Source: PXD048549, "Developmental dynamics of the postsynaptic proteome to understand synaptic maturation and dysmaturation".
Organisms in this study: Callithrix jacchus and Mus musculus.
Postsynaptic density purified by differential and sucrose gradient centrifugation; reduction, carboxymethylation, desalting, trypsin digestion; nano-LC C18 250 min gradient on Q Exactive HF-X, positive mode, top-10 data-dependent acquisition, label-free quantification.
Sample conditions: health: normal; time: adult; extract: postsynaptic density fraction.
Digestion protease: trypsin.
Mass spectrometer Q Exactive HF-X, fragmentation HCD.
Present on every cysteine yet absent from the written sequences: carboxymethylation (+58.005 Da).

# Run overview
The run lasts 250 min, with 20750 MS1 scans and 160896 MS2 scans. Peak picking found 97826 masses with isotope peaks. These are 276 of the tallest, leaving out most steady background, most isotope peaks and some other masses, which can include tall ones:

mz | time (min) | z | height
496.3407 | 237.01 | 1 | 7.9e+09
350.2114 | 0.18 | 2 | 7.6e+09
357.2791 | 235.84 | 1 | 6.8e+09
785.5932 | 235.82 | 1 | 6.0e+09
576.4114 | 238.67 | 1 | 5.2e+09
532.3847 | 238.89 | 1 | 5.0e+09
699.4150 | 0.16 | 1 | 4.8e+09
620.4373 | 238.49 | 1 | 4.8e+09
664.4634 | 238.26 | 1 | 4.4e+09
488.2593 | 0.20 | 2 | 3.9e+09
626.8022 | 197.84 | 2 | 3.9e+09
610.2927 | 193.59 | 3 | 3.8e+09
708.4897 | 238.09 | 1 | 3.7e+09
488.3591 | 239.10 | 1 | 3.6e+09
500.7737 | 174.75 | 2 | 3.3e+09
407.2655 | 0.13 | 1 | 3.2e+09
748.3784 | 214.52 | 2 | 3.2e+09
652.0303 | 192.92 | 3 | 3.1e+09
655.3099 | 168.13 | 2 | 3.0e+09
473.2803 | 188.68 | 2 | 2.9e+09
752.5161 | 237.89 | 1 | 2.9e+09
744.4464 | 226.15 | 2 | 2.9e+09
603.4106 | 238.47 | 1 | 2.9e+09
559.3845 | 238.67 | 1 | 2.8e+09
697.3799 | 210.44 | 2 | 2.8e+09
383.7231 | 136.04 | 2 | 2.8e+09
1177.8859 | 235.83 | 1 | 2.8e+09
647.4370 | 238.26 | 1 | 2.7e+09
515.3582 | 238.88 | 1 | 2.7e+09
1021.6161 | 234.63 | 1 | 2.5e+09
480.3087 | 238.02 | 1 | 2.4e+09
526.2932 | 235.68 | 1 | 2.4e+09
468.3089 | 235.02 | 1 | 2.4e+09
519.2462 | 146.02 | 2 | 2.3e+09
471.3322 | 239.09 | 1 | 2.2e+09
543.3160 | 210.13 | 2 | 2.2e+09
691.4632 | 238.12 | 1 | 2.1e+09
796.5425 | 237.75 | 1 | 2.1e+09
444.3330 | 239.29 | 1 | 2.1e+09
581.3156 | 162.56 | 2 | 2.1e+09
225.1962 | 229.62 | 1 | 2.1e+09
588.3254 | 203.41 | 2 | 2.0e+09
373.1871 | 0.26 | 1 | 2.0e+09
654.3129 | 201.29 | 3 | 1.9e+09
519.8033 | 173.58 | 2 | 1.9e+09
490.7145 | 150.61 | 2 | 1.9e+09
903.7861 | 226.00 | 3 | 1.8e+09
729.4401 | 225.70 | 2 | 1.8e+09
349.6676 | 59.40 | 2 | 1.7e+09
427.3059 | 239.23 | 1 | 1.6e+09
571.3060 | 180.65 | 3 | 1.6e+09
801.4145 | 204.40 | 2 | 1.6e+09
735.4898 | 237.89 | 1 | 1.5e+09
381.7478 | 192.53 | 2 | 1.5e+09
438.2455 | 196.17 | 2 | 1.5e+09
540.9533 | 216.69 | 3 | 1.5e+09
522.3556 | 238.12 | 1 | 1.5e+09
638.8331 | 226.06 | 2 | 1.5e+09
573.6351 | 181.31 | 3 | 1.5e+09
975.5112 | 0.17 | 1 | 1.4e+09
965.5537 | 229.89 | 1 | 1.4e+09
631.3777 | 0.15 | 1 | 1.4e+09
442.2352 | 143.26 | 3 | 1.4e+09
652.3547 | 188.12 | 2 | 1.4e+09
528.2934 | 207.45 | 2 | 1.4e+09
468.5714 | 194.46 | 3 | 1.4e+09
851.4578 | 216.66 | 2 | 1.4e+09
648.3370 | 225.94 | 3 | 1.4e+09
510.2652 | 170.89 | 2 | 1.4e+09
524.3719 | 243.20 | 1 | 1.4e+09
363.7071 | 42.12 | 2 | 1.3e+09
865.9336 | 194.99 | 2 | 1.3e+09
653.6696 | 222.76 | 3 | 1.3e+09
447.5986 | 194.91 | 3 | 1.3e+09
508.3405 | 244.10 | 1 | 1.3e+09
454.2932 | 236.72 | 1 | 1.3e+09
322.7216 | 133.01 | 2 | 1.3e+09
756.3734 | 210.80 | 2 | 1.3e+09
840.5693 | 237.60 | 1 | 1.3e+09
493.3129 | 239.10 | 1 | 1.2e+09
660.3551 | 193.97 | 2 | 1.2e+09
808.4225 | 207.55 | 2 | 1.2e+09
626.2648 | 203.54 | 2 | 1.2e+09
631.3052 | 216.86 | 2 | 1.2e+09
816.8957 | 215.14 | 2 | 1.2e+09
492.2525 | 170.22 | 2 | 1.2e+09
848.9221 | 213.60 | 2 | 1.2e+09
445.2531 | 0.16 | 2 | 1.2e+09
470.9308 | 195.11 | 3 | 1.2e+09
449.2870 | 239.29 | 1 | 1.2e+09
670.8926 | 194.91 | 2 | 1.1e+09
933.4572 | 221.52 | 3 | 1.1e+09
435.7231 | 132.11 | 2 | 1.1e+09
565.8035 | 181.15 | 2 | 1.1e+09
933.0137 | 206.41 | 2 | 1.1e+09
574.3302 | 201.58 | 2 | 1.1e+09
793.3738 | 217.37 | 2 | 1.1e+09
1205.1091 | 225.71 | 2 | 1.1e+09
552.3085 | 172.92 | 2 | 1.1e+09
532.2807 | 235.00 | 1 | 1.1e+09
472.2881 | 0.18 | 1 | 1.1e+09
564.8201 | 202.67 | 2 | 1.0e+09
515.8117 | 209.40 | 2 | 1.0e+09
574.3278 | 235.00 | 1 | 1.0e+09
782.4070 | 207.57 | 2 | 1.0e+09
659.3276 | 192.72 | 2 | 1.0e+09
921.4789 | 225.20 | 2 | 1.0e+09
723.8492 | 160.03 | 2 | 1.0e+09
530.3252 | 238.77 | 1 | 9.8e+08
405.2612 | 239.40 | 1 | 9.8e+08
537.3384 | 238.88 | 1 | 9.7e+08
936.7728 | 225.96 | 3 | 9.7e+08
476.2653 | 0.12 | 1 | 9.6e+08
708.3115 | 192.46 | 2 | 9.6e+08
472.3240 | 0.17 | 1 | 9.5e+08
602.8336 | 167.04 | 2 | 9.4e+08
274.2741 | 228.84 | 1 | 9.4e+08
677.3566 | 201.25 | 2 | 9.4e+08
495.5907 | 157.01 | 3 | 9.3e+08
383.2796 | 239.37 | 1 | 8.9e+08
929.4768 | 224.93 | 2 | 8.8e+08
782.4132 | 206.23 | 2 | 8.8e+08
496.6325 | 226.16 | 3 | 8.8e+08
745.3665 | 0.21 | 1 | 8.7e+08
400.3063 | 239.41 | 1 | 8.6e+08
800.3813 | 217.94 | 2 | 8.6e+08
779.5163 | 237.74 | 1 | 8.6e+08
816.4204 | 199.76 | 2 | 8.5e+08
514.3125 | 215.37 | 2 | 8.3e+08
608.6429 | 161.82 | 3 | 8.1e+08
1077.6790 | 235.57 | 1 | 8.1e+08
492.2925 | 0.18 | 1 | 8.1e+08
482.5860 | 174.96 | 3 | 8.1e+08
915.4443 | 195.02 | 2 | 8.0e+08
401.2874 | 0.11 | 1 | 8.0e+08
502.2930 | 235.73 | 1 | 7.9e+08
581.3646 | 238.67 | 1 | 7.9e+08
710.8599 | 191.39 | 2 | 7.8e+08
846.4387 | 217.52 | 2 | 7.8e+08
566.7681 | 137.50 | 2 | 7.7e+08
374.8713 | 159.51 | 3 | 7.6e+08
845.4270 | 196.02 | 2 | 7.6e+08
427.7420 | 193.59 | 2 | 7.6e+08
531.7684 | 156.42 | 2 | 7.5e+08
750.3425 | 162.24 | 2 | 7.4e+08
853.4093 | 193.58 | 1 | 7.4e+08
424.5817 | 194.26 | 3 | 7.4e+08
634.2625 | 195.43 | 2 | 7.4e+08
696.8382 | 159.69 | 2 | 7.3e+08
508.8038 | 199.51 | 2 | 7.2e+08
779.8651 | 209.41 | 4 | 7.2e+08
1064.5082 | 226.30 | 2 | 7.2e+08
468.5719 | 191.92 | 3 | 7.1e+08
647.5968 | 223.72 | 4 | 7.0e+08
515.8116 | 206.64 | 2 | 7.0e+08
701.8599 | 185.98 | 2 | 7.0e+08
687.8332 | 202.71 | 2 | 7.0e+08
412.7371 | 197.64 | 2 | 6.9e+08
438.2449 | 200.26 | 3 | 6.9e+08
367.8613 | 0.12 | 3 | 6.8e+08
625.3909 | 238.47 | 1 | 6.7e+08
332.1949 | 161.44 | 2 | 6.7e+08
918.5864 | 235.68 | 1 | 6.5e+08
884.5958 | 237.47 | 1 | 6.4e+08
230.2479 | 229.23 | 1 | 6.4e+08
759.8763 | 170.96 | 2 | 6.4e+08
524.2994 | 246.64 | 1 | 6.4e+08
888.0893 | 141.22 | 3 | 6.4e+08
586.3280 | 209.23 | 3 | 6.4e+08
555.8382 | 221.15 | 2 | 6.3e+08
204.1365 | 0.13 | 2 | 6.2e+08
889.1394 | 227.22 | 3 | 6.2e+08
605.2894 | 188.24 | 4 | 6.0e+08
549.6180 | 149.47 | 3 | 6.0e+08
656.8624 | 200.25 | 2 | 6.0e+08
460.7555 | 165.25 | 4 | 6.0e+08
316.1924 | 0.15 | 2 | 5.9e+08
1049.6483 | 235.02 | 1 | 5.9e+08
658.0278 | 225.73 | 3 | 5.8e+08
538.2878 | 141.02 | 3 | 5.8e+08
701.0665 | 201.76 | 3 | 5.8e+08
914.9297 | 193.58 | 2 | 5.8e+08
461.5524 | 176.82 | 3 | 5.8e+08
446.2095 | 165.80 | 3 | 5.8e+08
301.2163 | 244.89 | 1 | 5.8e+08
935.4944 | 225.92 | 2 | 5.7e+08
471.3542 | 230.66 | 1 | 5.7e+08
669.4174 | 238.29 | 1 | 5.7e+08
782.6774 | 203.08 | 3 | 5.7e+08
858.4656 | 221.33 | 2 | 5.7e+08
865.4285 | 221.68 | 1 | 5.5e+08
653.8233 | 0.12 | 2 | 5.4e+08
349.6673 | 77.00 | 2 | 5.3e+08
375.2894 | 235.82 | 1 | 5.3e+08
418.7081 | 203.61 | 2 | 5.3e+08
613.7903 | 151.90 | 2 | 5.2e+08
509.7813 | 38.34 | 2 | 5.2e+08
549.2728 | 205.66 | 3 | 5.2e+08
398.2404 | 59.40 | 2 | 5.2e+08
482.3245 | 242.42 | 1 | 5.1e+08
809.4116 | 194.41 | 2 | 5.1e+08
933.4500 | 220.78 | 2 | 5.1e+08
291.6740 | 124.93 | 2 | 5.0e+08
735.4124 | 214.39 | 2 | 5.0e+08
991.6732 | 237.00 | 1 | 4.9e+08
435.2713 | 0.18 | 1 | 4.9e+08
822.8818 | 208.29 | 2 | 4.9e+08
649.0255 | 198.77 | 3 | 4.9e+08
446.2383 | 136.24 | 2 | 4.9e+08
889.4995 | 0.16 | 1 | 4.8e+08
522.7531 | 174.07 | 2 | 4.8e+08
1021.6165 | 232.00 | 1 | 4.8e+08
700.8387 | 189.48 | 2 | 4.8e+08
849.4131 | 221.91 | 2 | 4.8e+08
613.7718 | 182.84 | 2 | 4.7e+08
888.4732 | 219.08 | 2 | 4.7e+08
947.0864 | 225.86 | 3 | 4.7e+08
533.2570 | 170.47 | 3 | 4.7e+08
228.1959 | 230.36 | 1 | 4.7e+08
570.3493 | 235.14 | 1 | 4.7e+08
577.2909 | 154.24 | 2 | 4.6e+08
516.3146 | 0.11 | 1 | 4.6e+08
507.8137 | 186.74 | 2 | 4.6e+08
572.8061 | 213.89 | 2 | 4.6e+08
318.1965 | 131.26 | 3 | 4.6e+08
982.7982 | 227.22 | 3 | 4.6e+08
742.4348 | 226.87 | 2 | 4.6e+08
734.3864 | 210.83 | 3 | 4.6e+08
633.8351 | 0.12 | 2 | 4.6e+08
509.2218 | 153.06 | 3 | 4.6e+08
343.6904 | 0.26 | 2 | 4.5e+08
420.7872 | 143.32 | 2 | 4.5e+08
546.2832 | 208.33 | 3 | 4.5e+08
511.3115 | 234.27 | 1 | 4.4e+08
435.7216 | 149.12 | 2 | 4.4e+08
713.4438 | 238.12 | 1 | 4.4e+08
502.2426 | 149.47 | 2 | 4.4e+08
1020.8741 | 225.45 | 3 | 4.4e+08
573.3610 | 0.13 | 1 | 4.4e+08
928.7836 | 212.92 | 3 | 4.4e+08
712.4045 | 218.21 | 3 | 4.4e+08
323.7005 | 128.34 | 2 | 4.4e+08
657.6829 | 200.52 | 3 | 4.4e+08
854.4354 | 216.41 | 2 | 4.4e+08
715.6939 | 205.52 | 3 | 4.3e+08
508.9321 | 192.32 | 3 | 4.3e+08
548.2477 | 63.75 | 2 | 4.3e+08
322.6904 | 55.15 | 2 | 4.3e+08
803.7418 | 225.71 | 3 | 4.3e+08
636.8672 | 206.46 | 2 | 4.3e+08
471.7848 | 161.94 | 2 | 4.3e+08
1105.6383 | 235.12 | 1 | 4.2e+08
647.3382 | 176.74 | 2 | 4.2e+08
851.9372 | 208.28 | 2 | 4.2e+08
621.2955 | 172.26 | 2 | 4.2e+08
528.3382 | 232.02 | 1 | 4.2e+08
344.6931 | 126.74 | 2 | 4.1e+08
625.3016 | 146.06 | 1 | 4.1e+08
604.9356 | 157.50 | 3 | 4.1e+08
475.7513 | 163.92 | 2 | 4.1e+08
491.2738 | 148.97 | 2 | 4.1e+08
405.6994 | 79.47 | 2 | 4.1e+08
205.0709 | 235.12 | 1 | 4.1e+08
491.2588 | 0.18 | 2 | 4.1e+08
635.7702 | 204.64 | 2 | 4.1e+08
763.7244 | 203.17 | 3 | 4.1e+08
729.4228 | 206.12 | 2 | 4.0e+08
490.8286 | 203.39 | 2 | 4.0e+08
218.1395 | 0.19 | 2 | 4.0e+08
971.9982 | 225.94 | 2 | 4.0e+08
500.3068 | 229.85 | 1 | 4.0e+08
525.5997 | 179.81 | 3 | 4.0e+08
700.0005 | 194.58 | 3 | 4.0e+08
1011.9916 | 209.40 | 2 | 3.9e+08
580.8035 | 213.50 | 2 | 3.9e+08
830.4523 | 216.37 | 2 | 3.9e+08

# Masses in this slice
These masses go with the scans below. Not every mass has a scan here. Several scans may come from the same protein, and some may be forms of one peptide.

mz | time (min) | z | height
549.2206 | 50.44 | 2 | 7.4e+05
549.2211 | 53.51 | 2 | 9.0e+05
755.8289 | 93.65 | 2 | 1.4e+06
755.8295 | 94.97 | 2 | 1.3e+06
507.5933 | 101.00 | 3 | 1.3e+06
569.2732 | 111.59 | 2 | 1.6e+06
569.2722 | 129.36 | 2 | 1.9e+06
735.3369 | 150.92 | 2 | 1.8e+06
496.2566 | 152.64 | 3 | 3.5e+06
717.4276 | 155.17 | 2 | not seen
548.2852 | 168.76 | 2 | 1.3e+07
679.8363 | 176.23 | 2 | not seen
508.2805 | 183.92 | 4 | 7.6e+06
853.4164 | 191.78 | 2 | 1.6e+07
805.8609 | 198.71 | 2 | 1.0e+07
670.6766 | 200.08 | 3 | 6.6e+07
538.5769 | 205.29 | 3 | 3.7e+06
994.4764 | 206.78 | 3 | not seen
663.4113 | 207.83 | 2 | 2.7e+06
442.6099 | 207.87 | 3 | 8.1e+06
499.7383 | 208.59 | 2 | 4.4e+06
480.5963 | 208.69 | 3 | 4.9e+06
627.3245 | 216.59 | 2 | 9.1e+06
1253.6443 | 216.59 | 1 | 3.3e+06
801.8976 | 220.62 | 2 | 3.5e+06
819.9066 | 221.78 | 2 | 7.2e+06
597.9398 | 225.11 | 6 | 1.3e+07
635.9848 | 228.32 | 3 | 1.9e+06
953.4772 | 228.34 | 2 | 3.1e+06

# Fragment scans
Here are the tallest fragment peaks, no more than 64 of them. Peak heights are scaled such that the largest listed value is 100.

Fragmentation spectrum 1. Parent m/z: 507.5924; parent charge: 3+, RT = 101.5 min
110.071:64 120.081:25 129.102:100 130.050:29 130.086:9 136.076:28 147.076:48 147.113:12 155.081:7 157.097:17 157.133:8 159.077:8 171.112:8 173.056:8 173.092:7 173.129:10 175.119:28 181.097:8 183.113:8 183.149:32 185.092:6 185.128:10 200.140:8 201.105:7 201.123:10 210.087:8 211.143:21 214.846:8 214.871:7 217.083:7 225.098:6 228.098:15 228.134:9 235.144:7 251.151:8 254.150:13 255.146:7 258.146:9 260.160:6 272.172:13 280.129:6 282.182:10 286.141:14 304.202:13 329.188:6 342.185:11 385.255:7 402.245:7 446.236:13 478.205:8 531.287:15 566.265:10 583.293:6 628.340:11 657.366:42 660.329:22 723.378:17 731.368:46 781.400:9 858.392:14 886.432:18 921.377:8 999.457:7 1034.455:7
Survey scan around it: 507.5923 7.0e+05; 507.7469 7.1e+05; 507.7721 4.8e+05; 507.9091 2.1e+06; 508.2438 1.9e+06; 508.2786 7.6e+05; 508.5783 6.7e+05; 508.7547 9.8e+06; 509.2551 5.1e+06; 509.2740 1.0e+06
Proposed sequence: ASLLHSMPTHSSPR
Reliability: confident
From: CLIP-associating protein 1 (CLASP2, A0A2R8MQT0)
Peak assignments:
ion	m/z
imm. H	110.071
b2	159.077
y1	175.119
b3-H2O	254.150
y2-NH3	255.146
y2	272.172
y4	446.236
y5-NH3	566.265
y5	583.293
y7	781.400
y9	999.457

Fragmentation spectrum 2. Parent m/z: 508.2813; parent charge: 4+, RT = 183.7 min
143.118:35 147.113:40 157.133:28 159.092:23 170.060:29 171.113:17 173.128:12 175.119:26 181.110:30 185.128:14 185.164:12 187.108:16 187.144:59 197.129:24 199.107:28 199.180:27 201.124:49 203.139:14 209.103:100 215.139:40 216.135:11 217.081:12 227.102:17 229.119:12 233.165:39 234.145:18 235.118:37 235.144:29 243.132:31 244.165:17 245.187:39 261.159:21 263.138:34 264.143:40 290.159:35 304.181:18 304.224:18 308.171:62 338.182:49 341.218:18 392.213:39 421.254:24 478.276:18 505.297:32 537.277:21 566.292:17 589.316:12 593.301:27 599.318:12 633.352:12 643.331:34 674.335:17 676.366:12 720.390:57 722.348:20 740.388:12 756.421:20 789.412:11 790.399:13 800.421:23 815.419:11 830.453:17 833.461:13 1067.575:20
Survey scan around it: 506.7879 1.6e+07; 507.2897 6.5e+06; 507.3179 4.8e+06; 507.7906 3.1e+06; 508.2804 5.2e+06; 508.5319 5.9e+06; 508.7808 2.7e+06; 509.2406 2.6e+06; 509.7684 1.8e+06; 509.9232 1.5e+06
Proposed sequence: HAVIGDELKPHLSQLTGSK
Reliability: confident
From: CLIP-associating protein 1 (CLASP2, A0A2R8MQT0)
Peak assignments:
ion	m/z
y1	147.113
a2	181.110
b2	209.103
y2-H2O	216.135
y2	234.145
b3-H2O	290.159
b3	308.171
int HLS	338.182
int AVIG	341.218
y4	392.213
b4	421.254
b5	478.276
y5	505.297
b6	593.301
b11(2+)	599.318
y6	633.352
y7	720.390
b7	722.348
y8	833.461
y10	1067.575

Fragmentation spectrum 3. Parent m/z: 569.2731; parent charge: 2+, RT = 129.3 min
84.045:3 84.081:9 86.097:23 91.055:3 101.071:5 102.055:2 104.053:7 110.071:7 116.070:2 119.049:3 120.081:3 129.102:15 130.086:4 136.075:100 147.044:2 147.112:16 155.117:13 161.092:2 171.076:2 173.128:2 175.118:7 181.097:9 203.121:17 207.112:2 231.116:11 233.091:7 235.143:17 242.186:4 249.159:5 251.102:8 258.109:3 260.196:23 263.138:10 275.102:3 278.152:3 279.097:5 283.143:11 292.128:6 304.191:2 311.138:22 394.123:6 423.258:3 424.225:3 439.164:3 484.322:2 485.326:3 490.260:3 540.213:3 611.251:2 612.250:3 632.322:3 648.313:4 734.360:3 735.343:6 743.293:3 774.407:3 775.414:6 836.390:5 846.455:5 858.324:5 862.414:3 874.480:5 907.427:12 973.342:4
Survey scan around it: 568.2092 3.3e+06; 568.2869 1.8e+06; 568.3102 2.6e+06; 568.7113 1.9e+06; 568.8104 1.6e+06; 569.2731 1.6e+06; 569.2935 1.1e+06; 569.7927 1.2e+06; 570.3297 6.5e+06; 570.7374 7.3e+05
Proposed sequence: VMATSGCAAIR
Reliability: confident
From: CLIP-associating protein 1 (CLASP2, A0A2R8MQT0)
Peak assignments:
ion	m/z
imm. L/I	86.097
imm. M	104.053
y1	175.118
a2	203.121
b2	231.116
y6	648.313
y7	735.343
y8	836.390
y9	907.427
Another precursor seems to contribute: YDDMATCMK (2+, m/z 568.21): y1 147.112, y2 278.152, b2 279.097, b3 394.123, y3 439.164, y4 540.213, y5 611.251

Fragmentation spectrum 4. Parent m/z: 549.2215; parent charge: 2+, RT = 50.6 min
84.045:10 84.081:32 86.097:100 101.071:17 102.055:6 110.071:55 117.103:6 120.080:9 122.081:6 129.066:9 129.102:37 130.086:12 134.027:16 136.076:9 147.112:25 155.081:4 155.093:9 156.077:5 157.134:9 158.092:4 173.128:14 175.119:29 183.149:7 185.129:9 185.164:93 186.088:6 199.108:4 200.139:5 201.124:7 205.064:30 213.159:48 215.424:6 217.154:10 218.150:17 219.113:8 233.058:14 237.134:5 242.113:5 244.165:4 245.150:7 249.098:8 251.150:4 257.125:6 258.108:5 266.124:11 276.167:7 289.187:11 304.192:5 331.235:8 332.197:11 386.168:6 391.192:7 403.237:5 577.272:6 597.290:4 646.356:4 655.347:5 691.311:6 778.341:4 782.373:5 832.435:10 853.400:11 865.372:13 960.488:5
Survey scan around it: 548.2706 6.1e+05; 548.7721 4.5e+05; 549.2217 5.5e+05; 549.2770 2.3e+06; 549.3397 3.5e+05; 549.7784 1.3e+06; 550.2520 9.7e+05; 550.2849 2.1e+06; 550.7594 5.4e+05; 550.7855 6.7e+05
Proposed sequence: CASSNWSER
Reliability: fairly confident
From: CLIP-associating protein 1 (CLASP2, A0A2R8MQT0) (or a close relative)
Peak assignments:
ion	m/z
imm. E-H2O	84.045
imm. E	102.055
a1	134.027
y1-NH3	158.092
y1	175.119
a2	205.064
b2	233.058
y3	391.192
y4	577.272
y5	691.311
y6	778.341
y7	865.372

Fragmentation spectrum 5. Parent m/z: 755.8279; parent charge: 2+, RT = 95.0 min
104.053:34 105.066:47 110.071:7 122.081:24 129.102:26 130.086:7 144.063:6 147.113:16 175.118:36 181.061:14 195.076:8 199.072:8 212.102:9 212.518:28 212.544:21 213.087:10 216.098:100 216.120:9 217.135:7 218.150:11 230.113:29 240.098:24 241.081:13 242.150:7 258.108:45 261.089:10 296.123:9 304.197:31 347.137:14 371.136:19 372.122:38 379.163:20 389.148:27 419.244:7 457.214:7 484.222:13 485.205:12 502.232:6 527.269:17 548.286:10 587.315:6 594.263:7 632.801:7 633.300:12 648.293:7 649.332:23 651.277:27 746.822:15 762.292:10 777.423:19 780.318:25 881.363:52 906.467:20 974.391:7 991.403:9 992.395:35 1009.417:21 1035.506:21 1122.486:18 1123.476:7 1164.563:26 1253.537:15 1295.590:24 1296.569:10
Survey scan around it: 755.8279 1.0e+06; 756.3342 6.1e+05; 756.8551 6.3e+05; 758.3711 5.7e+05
Proposed sequence: QEMLQTEGSQCAK
Reliability: confident
From: V-type proton ATPase subunit H (ATP6V1H, U3CFY7)
Peak assignments:
ion	m/z
imm. M	104.053
y1-H2O	129.102
y1-NH3	130.086
y1	147.113
y2	218.150
a2	230.113
b2-H2O	240.098
b2-NH3	241.081
int LQ	242.150
b2	258.108
int EM	261.089
b3-H2O	371.136
b3-NH3	372.122
y3	379.163
b3	389.148
b4-H2O	484.222
b4-NH3	485.205
b4	502.232
y6	651.277
prec-H2O(2+)	746.822
y7	780.318
y8	881.363
y9-H2O	991.403
y9-NH3	992.395
y9	1009.417
y11	1253.537
Another precursor seems to contribute: SQMEEEKTEMIR (2+, m/z 755.85): y1 175.118, b2 216.098, b3 347.137, y3 419.244, y4 548.286, y5 649.332, y6 777.423, y7 906.467, y8 1035.506, y10 1295.590

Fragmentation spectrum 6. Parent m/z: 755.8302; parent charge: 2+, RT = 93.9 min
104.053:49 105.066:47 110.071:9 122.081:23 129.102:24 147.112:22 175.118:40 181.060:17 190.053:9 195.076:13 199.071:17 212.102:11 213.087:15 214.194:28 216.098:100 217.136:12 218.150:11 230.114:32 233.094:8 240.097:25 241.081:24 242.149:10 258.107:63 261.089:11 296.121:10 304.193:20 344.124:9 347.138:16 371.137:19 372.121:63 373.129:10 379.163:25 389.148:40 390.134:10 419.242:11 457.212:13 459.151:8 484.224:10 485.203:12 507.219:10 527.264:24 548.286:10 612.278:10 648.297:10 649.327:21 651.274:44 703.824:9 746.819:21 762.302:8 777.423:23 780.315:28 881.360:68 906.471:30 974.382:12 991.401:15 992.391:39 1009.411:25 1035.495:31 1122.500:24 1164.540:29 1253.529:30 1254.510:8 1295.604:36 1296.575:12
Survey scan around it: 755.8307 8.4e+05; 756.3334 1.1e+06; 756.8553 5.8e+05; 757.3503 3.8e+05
Same precursor as scan 5. The peaks in common include that scan's y1, y2, y3, y6, y7, y8, y9 and y11.
Proposed sequence: QEMLQTEGSQCAK
Reliability: confident
From: V-type proton ATPase subunit H (ATP6V1H, U3CFY7)
Peak assignments:
ion	m/z
imm. M	104.053
y1-H2O	129.102
y1	147.112
y2	218.150
a2	230.114
int EM-CO	233.094
b2-H2O	240.097
b2-NH3	241.081
int LQ	242.149
b2	258.107
int EM	261.089
b3-H2O	371.137
b3-NH3	372.121
y3	379.163
b3	389.148
b4-H2O	484.224
b4-NH3	485.203
y4	507.219
b5-H2O	612.278
y6	651.274
prec-H2O(2+)	746.819
y7-H2O	762.302
y7	780.315
y8	881.360
y9-H2O	991.401
y9-NH3	992.391
y9	1009.411
y10	1122.500
y11	1253.529
Another precursor seems to contribute: SQMEEEKTEMIR (2+, m/z 755.85): y1 175.118, b2 216.098, b3 347.138, y3 419.242, y4 548.286, y5 649.327, y6 777.423, y7 906.471

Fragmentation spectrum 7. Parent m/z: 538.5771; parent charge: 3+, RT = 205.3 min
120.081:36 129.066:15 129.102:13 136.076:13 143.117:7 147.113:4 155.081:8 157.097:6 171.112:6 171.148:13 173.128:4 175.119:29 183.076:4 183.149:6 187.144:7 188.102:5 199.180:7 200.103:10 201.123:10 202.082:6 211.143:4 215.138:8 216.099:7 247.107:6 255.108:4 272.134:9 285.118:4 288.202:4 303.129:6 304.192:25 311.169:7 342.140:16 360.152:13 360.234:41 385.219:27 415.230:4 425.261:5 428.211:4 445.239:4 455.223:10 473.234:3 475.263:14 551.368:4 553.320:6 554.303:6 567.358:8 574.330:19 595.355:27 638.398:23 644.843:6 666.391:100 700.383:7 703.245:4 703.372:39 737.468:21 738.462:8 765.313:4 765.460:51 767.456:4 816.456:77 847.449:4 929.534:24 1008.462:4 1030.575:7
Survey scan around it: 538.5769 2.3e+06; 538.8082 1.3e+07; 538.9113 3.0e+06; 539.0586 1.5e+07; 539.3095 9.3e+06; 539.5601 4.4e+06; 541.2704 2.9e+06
Proposed sequence: GAAQYDCFFQHLR
Reliability: confident
From: CLIP-associating protein 1 (CLASP2, A0A2R8MQT0)
Peak assignments:
ion	m/z
imm. F	120.081
b2	129.066
imm. Y	136.076
y1	175.119
b3	200.103
y2	288.202
y3	425.261
y4	553.320
y5	700.383
y6	847.449
y7	1008.462

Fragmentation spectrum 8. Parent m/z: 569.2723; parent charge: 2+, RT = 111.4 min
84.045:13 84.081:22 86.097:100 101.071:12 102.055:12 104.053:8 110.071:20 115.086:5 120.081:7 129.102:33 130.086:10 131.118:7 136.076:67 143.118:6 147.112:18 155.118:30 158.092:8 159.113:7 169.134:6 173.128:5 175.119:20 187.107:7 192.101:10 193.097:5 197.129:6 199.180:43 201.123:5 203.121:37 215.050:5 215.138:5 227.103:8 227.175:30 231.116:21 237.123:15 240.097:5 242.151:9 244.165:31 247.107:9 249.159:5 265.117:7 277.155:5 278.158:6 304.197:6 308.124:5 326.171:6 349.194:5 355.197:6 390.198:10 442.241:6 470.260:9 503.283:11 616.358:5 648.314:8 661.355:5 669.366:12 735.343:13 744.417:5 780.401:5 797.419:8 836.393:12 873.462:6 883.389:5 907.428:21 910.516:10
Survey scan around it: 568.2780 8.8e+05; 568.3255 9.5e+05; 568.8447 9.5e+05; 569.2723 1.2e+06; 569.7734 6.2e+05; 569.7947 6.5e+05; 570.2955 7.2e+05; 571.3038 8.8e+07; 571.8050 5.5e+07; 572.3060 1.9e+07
Same precursor as scan 3, but 18 min earlier. Shared peaks include scan 3's b2, y1, y6, y7, y8 and y9.
Proposed sequence: VMATSGCAAIR
Reliability: confident
From: CLIP-associating protein 1 (CLASP2, A0A2R8MQT0)
Peak assignments:
ion	m/z
imm. L/I	86.097
imm. M	104.053
y1-NH3	158.092
y1	175.119
a2	203.121
b2	231.116
y6	648.314
y7	735.343
y8	836.393
y9	907.428

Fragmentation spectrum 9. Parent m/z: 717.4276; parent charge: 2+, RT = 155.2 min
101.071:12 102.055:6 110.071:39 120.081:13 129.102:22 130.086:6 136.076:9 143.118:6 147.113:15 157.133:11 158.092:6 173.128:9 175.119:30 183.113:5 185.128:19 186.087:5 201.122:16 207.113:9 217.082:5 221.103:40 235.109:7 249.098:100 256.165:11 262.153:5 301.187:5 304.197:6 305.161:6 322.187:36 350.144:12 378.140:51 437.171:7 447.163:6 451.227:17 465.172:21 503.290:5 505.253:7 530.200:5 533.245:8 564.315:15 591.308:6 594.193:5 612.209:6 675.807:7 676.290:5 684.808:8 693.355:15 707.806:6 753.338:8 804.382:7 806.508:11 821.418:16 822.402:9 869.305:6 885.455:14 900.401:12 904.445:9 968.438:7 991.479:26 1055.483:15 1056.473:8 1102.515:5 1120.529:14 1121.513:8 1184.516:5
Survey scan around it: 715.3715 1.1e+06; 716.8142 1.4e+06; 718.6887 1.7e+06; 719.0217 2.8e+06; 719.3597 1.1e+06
Proposed sequence: NASNLKPVPLVGPK
Reliability: fairly confident
From: Saccharopine dehydrogenase-like oxidoreductase (SCCPDH, A0A8I3WBX1)
Peak assignments:
ion	m/z
y1-H2O	129.102
y1-NH3	130.086
y1	147.113
a2	158.092
b2	186.087
y3	301.187
y8	806.508

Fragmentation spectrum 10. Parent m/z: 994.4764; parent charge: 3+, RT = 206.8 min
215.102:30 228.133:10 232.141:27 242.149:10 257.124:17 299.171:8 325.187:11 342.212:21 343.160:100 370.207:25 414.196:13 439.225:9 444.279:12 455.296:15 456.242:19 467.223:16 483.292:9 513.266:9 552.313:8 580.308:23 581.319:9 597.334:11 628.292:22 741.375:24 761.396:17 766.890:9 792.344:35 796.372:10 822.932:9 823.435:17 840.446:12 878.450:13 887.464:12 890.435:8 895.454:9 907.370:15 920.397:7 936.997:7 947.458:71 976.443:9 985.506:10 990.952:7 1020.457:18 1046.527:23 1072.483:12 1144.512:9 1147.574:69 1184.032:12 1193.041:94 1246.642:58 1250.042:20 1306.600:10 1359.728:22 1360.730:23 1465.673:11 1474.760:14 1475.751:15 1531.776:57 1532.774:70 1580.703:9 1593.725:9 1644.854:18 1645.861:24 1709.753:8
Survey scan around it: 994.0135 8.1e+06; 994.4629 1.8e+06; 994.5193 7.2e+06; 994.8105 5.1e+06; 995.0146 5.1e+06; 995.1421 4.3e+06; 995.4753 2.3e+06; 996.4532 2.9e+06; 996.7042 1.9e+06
Proposed sequence: LGAGALNPGSYASLEDTSEKLDGTASEDGR
Reliability: fairly confident
From: CLIP-associating protein 1 (CLASP2, A0A2R8MQT0)
Peak assignments:
ion	m/z
y2	232.141
b3	242.149
int GAGA	257.124
b4	299.171
int LNP	325.187
a5	342.212
b5	370.207
a6	455.296
b6	483.292
b7-NH3	580.308
b7	597.334
y8	792.344
y9	907.370
y19(2+)	990.952
y10	1020.457
y20(2+)	1072.483
y22(2+)	1144.512
y23-H2O(2+)	1184.032
y23(2+)	1193.041
y25(2+)	1306.600
y14	1465.673
y15	1580.703
y16	1709.753

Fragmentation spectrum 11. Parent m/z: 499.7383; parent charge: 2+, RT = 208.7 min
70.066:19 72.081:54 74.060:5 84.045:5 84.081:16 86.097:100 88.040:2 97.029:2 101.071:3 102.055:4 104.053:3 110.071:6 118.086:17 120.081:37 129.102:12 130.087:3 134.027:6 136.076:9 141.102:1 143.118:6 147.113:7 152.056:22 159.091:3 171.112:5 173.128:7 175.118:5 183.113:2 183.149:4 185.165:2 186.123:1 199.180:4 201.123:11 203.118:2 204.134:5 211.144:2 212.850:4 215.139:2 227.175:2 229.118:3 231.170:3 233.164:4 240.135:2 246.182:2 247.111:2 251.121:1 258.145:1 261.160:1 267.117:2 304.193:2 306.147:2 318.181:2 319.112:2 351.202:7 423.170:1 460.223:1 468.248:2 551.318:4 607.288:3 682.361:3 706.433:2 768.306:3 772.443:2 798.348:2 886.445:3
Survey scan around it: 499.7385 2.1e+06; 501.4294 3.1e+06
Proposed sequence: KACVFCLV
Reliability: tentative
From: CLIP-associating protein 1 (CLASP2, A0A2R8MQT0), if the peptide is right
Peak assignments:
ion	m/z
imm. V	72.081
imm. K-NH3	84.081
imm. L/I	86.097
y1	118.086
imm. F	120.081
b2-NH3	183.113
y2	231.170
b4	460.223
b5	607.288
b6	768.306

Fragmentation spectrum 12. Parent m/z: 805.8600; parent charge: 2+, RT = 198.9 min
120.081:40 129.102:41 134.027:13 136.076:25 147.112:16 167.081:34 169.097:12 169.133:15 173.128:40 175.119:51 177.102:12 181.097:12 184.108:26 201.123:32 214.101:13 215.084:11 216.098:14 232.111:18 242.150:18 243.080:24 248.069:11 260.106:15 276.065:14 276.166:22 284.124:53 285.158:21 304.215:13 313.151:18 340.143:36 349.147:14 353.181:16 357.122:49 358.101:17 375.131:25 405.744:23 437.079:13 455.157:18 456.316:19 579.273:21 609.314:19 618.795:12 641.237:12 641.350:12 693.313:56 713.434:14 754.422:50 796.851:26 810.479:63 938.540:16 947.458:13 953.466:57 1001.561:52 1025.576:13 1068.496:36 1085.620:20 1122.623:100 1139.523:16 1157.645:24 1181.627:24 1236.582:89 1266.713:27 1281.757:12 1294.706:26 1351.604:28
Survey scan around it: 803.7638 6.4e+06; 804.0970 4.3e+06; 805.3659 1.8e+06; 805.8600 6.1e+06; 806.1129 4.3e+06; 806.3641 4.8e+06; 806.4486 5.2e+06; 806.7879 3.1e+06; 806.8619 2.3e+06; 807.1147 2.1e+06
Proposed sequence: QMDPADFINSSETR
Reliability: confident
From: CLIP-associating protein 1 (CLASP2, A0A2R8MQT0)
Peak assignments:
ion	m/z
imm. F	120.081
y1	175.119
a2	232.111
b2-NH3	243.080
b2	260.106
y2	276.166
int DPA	284.124
b3-H2O	357.122
b3-NH3	358.101
b3	375.131
b4-NH3	455.157
y5	579.273
y11(2+)	618.795
y6	693.313
prec-H2O(2+)	796.851
y8	953.466
y9	1068.496
y10	1139.523
y11	1236.582
y12	1351.604
Another precursor seems to contribute: RPASTAGLPTATGLPSGAPPGVATIR (3+, m/z 806.12): b8 754.422, y8 810.479, y10 938.540, y11 1025.576, y12 1122.623, b13 1181.627, b14 1294.706

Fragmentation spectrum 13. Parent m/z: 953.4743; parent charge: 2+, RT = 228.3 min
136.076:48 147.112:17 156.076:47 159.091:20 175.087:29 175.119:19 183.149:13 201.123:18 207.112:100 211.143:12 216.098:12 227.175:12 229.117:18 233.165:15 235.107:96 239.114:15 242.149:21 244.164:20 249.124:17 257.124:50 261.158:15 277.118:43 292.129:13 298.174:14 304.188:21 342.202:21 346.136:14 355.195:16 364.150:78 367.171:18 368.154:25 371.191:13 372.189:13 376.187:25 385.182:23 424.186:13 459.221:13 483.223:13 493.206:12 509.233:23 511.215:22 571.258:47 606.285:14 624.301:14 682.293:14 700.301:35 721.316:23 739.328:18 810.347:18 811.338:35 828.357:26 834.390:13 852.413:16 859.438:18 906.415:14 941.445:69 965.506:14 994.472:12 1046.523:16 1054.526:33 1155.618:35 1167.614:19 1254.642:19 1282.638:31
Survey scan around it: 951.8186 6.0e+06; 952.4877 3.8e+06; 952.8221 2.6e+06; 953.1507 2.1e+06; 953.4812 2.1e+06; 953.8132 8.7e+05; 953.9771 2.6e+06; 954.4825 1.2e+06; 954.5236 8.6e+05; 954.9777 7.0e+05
Proposed sequence: SFEFLDLLLQEWQTH
Reliability: confident
From: CLIP-associating protein 1 (CLASP2, A0A2R8MQT0)
Peak assignments:
ion	m/z
y1	156.076
imm. W	159.091
int LD-CO	201.123
a2	207.112
int LL	227.175
int LD	229.117
int FL-CO	233.165
b2	235.107
y2-H2O	239.114
int LQ	242.149
int FE-CO	249.124
y2	257.124
int FL	261.158
int FE	277.118
int LDL	342.202
b3-H2O	346.136
b3	364.150
y3-H2O	367.171
y3-NH3	368.154
int LQE	371.191
int FLD	376.187
y3	385.182
int FEF	424.186
a4	483.223
b4-H2O	493.206
b4	511.215
y4	571.258
b5-H2O	606.285
b5	624.301
y5-H2O	682.293
y5	700.301
b6-H2O	721.316
b6	739.328
y6-H2O	810.347
y6-NH3	811.338
y6	828.357
b7	852.413
y7	941.445
b8	965.506
y8	1054.526
y9	1167.614
y10	1282.638

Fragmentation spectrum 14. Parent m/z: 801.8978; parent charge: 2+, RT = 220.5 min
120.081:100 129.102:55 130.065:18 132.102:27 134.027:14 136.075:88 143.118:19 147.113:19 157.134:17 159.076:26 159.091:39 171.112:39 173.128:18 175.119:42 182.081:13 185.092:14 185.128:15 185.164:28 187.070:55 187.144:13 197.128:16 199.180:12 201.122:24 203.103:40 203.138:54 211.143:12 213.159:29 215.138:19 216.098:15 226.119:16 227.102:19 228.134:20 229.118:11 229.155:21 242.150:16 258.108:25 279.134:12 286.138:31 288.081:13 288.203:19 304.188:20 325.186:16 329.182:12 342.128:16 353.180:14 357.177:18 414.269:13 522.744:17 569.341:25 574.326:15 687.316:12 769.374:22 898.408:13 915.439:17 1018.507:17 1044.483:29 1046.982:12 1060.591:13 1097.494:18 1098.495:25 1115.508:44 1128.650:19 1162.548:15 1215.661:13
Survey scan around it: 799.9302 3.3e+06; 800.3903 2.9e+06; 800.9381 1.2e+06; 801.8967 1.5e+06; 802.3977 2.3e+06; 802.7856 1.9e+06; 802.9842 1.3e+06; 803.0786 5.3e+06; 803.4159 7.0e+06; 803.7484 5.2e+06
Proposed sequence: VLNTGSDVEEAVADAL
Reliability: fairly confident
From: CLIP-associating protein 1 (CLASP2, A0A2R8MQT0)
Peak assignments:
ion	m/z
y1	132.102
y2-H2O	185.128
a2	185.164
y2	203.138
b2	213.159
int AVA	242.150
int ADA	258.108
int VAD	286.138
int LNT	329.182
int AVAD	357.177
b8-NH3	769.374
b9-NH3	898.408
b9	915.439
b10	1044.483
b11-NH3	1098.495
b11	1115.508

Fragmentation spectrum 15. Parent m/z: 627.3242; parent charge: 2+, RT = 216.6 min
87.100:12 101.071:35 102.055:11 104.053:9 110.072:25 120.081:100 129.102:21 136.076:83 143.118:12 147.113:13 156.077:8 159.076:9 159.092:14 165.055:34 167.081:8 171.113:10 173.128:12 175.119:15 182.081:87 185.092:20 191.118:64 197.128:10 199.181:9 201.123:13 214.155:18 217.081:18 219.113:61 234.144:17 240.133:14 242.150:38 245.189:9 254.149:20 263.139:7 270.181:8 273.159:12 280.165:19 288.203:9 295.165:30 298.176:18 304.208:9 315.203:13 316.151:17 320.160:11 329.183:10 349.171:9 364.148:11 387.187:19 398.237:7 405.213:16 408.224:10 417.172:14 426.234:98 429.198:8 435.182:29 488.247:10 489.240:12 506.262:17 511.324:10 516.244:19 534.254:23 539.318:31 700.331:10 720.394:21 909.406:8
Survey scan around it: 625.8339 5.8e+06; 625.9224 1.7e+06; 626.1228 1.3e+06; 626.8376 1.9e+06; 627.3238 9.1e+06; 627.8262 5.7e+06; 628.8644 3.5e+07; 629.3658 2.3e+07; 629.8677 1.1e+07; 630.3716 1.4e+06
Proposed sequence: AFTDVPSIQIY
Reliability: confident
From: CLIP-associating protein 1 (CLASP2, A0A2R8MQT0)
Peak assignments:
ion	m/z
imm. Q	101.071
imm. F	120.081
imm. Y	136.076
int PS-H2O	167.081
int SI-CO	173.128
y1	182.081
int PS	185.092
a2	191.118
int VP	197.128
int SI	201.123
int IQ-CO	214.155
int TD	217.081
b2	219.113
int IQ	242.150
int PSI-H2O	280.165
y2	295.165
int PSI	298.176
int TDV	316.151
b3	320.160
int SIQ	329.183
int FTD	364.148
y3-H2O	405.213
b4-H2O	417.172
int PSIQ	426.234
b4	435.182
a5	506.262
b5-H2O	516.244
b5	534.254
int PSIQI	539.318
b7-H2O	700.331
y6	720.394

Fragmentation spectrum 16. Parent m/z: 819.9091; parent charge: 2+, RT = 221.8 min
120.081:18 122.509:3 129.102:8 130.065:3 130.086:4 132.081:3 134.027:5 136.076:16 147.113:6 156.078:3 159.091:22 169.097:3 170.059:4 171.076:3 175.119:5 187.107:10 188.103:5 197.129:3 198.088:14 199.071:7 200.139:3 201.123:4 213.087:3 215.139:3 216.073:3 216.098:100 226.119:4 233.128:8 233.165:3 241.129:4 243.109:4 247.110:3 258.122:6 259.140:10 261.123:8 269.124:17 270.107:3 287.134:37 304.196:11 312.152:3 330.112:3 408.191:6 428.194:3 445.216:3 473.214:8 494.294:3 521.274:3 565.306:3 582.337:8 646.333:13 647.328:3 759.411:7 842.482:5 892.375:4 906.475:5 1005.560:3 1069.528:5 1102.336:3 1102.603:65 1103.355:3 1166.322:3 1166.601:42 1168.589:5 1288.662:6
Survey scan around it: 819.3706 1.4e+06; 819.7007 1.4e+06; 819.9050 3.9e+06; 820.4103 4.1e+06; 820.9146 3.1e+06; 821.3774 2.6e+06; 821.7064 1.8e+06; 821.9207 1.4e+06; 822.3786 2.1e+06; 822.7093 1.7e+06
Proposed sequence: NTAWPYFLPM(+15.99)LNR
Reliability: confident
From: V-type proton ATPase subunit H (ATP6V1H, U3CFY7)
Peak assignments:
ion	m/z
imm. F	120.081
imm. Y	136.076
imm. W	159.091
y1	175.119
a2	188.103
b2-H2O	198.088
b2-NH3	199.071
b2	216.098
int PY-CO	233.128
int AW	258.122
a3	259.140
int PY	261.123
b3-H2O	269.124
b3-NH3	270.107
b3	287.134
int PYF	408.191
a4	445.216
b4	473.214
int PYFL	521.274
y5-CH4SO	582.337
y5	646.333
y6	759.411
y7-CH4SO	842.482
y9-CH4SO	1102.603
y9	1166.601

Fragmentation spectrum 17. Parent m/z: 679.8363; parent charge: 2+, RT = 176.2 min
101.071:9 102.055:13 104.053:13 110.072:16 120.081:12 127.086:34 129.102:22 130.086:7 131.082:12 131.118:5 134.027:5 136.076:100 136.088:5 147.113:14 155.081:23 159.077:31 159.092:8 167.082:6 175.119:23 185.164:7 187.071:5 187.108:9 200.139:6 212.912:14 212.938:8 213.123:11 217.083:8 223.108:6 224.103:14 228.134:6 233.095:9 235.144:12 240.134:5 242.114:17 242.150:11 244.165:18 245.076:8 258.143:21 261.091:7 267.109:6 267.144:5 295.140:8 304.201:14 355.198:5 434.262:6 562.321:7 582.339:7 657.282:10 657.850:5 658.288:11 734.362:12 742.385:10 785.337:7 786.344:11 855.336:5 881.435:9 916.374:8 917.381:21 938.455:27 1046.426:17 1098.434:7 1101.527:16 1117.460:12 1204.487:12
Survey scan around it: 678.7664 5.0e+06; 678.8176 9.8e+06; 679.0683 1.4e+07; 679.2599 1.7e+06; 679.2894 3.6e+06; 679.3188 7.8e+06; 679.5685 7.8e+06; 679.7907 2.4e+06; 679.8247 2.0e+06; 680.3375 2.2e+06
Proposed sequence: SAVYGFGDQSSLK
Reliability: confident
From: Saccharopine dehydrogenase-like oxidoreductase (SCCPDH, A0A8I3WBX1)
Peak assignments:
ion	m/z
imm. Q	101.071
imm. F	120.081
y1-H2O	129.102
y1-NH3	130.086
a2	131.082
imm. Y	136.076
y1	147.113
b2	159.077
b3-H2O	240.134
b3	258.143
y4	434.262
y5	562.321
y7	734.362
y8	881.435
y9	938.455
y10	1101.527

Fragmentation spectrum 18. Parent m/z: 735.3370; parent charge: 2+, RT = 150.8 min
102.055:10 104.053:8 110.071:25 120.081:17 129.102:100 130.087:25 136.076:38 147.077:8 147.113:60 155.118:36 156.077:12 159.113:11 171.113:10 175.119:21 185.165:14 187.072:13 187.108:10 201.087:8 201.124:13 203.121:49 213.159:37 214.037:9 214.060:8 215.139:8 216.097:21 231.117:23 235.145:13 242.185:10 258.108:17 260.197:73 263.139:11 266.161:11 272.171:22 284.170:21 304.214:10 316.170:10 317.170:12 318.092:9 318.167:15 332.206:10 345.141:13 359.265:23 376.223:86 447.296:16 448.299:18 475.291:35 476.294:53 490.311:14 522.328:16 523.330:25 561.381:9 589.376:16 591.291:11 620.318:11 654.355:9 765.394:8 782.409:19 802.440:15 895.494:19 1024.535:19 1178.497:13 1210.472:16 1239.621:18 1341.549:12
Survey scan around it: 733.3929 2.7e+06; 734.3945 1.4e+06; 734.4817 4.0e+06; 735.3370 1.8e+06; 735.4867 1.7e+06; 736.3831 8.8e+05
Proposed sequence: KYDDEDISEDIK
Reliability: fairly confident
From: V-type proton ATPase subunit H (ATP6V1H, U3CFY7)
Peak assignments:
ion	m/z
imm. E	102.055
y1-H2O	129.102
y1-NH3	130.087
imm. Y	136.076
y1	147.113
y2-H2O	242.185
y2	260.197
y5	591.291
y10	1178.497
b10	1210.472
y11	1341.549

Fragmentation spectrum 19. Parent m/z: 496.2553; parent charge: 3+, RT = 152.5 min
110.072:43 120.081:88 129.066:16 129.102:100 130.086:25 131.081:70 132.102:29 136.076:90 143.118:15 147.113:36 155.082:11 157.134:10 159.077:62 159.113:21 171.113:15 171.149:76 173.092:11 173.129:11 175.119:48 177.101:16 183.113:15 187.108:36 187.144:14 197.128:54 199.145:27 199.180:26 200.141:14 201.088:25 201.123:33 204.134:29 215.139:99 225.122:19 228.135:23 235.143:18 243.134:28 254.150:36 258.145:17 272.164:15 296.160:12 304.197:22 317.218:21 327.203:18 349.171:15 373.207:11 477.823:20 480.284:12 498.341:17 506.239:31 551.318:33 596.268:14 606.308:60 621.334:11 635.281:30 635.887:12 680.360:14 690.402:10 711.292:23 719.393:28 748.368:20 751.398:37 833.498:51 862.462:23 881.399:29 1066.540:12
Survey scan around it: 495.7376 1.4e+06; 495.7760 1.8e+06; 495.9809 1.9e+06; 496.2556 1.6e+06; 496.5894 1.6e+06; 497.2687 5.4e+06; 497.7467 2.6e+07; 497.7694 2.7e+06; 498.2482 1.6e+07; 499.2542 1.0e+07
Against scan 17, this peptide measures about 128.09 Da heavier. The peaks in common include scan 17's b2, b3 and y1. Moved by the same mass: scan 17's y7 to 862.462 (y8 here), y9 to 1066.540 (y10 here).
Proposed sequence: SAVYGFGDQSSLKK
Reliability: fairly confident
From: Saccharopine dehydrogenase-like oxidoreductase (SCCPDH, A0A8I3WBX1)
Peak assignments:
ion	m/z
imm. F	120.081
y1-H2O	129.102
y1-NH3	130.086
a2	131.081
imm. Y	136.076
y1	147.113
b2	159.077
b3	258.145
y11-H2O(2+)	606.308
y8	862.462
y10	1066.540

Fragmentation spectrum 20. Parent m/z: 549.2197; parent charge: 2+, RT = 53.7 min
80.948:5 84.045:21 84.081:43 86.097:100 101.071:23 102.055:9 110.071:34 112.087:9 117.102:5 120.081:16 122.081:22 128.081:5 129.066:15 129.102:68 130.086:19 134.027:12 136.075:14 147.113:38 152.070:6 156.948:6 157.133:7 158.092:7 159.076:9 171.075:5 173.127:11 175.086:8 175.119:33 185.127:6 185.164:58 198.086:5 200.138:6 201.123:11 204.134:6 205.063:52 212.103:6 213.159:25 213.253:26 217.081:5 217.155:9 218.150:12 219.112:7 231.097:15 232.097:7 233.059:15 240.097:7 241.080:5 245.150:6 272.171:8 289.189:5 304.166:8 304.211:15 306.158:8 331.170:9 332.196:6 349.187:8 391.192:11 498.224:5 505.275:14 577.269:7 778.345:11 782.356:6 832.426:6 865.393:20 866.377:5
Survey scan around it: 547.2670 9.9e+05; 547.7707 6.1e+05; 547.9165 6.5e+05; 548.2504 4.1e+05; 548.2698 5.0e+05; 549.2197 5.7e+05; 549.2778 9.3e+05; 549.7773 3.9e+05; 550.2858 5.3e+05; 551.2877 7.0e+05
The same precursor as scan 4, but 3 min later. The peaks in common include scan 4's b2, y1, y3, y4 and y6.
Proposed sequence: CASSNWSER
Reliability: confident
From: CLIP-associating protein 1 (CLASP2, A0A2R8MQT0) (or a close relative)
Peak assignments:
ion	m/z
imm. E-H2O	84.045
imm. E	102.055
imm. R-NH3	112.087
a1	134.027
y1-NH3	158.092
y1	175.119
a2	205.063
b2	233.059
y2	304.166
y3	391.192
y4	577.269
y6	778.345
y7	865.393

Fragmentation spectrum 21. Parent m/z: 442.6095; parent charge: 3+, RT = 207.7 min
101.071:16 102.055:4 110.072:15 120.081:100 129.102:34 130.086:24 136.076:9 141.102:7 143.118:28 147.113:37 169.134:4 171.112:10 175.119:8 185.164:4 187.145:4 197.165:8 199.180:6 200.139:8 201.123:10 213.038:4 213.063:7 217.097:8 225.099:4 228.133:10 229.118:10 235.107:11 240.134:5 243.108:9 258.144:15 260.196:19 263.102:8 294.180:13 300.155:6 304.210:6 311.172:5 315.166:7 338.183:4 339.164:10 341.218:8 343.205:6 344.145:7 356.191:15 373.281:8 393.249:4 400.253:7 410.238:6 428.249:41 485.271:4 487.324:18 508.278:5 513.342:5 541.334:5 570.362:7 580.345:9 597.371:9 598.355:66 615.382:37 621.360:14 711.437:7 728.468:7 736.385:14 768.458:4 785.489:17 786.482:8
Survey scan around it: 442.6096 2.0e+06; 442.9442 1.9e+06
Proposed sequence: KEGLLGLQNLLK
Reliability: confident
From: CLIP-associating protein 1 (CLASP2, A0A2R8MQT0) (or a close relative)
Peak assignments:
ion	m/z
imm. Q	101.071
imm. E	102.055
y1-H2O	129.102
y1-NH3	130.086
int GL-CO	143.118
y1	147.113
int GL	171.112
y3(2+)	187.145
int NL-CO	200.139
int NL	228.133
b2-H2O	240.134
int QN	243.108
b2	258.144
y2	260.196
int EGL	300.155
b3	315.166
int NLL	341.218
int LQN	356.191
y3	373.281
y7(2+)	393.249
a4	400.253
b4-H2O	410.238
b4	428.249
y4	487.324
a5	513.342
b5	541.334
a6	570.362
b6-H2O	580.345
b6	598.355
y5	615.382
b7	711.437
y6	728.468
y7-NH3	768.458
y7	785.489

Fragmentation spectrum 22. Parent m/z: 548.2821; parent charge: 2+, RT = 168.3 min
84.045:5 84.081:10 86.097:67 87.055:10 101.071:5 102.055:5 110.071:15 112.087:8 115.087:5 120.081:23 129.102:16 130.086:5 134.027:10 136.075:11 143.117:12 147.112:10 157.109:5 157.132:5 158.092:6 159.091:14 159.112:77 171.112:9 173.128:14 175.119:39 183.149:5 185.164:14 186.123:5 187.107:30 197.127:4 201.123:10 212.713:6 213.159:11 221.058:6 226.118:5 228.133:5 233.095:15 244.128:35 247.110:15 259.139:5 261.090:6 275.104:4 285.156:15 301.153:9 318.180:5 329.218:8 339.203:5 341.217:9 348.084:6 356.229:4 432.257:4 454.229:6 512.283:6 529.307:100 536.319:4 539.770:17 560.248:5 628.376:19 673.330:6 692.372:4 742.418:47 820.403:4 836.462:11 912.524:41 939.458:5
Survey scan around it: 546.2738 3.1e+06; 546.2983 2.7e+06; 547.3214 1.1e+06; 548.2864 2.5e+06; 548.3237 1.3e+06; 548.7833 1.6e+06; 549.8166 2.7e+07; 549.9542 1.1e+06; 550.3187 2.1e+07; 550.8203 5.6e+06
Proposed sequence: RLCEIFTR
Reliability: confident
From: CLIP-associating protein 1 (CLASP2, A0A2R8MQT0) (or a close relative)
Peak assignments:
ion	m/z
imm. E-H2O	84.045
imm. L/I	86.097
imm. E	102.055
imm. R-NH3	112.087
imm. F	120.081
y1-H2O	157.109
y1-NH3	158.092
y1	175.119
y2-NH3	259.139
y4	536.319
prec-NH3(2+)	539.770
b4	560.248
b5	673.330
b6	820.403
y7	939.458

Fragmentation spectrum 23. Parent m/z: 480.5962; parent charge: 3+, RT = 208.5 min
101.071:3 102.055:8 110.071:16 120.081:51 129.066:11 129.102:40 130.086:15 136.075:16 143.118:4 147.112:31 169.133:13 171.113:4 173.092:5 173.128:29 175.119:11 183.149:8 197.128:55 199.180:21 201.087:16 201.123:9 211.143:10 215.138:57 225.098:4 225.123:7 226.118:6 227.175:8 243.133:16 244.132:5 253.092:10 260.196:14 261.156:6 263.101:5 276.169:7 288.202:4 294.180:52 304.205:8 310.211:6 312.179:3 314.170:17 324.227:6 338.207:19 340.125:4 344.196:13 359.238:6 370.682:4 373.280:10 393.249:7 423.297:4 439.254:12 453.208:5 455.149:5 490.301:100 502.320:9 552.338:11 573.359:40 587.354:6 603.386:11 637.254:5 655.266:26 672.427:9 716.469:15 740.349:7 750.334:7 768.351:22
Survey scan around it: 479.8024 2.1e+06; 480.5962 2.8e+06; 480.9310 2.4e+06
Proposed sequence: SLDHSDLVAELLK
Reliability: confident
From: CLIP-associating protein 1 (CLASP2, A0A2R8MQT0)
Peak assignments:
ion	m/z
imm. E	102.055
imm. H	110.071
y1-H2O	129.102
y1-NH3	130.086
y1	147.112
a2	173.128
b2	201.123
y2	260.196
int AEL	314.170
int DHS	340.125
y3	373.280
b4	453.208
int DHSD	455.149
y4	502.320
y5	573.359
b6-H2O	637.254
b6	655.266
y6	672.427
b7-H2O	750.334
b7	768.351

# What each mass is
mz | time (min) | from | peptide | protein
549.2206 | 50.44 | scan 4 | CASSNWSER | CLASP2 (or a close relative)
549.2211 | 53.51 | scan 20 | CASSNWSER | CLASP2 (or a close relative)
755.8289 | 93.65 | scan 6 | QEMLQTEGSQCAK | ATP6V1H
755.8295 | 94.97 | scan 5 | QEMLQTEGSQCAK | ATP6V1H
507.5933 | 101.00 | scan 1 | ASLLHSMPTHSSPR | CLASP2
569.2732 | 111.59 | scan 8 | VMATSGCAAIR | CLASP2
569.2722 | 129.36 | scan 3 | VMATSGCAAIR | CLASP2
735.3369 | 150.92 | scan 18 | KYDDEDISEDIK | ATP6V1H
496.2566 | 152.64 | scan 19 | SAVYGFGDQSSLKK | SCCPDH
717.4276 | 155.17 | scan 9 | NASNLKPVPLVGPK | SCCPDH
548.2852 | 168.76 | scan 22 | RLCEIFTR | CLASP2 (or a close relative)
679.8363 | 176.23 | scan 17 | SAVYGFGDQSSLK | SCCPDH
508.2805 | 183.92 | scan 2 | HAVIGDELKPHLSQLTGSK | CLASP2
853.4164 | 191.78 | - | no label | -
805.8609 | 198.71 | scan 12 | QMDPADFINSSETR | CLASP2
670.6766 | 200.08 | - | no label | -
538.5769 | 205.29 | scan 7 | GAAQYDCFFQHLR | CLASP2
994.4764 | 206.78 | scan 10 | LGAGALNPGSYASLEDTSEKLDGTASEDGR | CLASP2
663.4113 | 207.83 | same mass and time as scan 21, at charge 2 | KEGLLGLQNLLK | CLASP2 (or a close relative)
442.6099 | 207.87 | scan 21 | KEGLLGLQNLLK | CLASP2 (or a close relative)
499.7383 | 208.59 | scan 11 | KACVFCLV (only a guess) | CLASP2, if the peptide is right
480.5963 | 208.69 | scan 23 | SLDHSDLVAELLK | CLASP2
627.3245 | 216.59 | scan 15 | AFTDVPSIQIY | CLASP2
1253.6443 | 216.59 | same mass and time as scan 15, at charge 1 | AFTDVPSIQIY | CLASP2
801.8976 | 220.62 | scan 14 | VLNTGSDVEEAVADAL | CLASP2
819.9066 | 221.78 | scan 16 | NTAWPYFLPM(+15.99)LNR | ATP6V1H
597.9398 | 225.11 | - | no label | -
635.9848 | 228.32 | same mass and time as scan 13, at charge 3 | SFEFLDLLLQEWQTH | CLASP2
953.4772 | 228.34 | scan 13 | SFEFLDLLLQEWQTH | CLASP2

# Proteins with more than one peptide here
- Scans 1, 2, 3, 4, 7, 8, 10, 12, 13, 14, 15, 20, 21, 22 and 23: 13 peptides of CLIP-associating protein 1 (CLASP2, A0A2R8MQT0). These scans cover residues 307-317, 357-369, 426-436, 466-480, 629-658, 804-819, 883-903, 915-922, 1027-1040, 1223-1236, 1274-1286 and 1469-1487 of its 1515 residues. 3 of the peptides could also come from a close relative. Scan 11 may belong here too.
- Scans 5, 6, 16 and 18: 3 peptides of V-type proton ATPase subunit H (ATP6V1H, U3CFY7). These scans cover residues 63-75, 120-132 and 307-318 of its 465 residues.
- Scans 9, 17 and 19: 3 peptides of Saccharopine dehydrogenase-like oxidoreductase (SCCPDH, A0A8I3WBX1). These scans cover residues 228-241 and 244-257 of its 546 residues.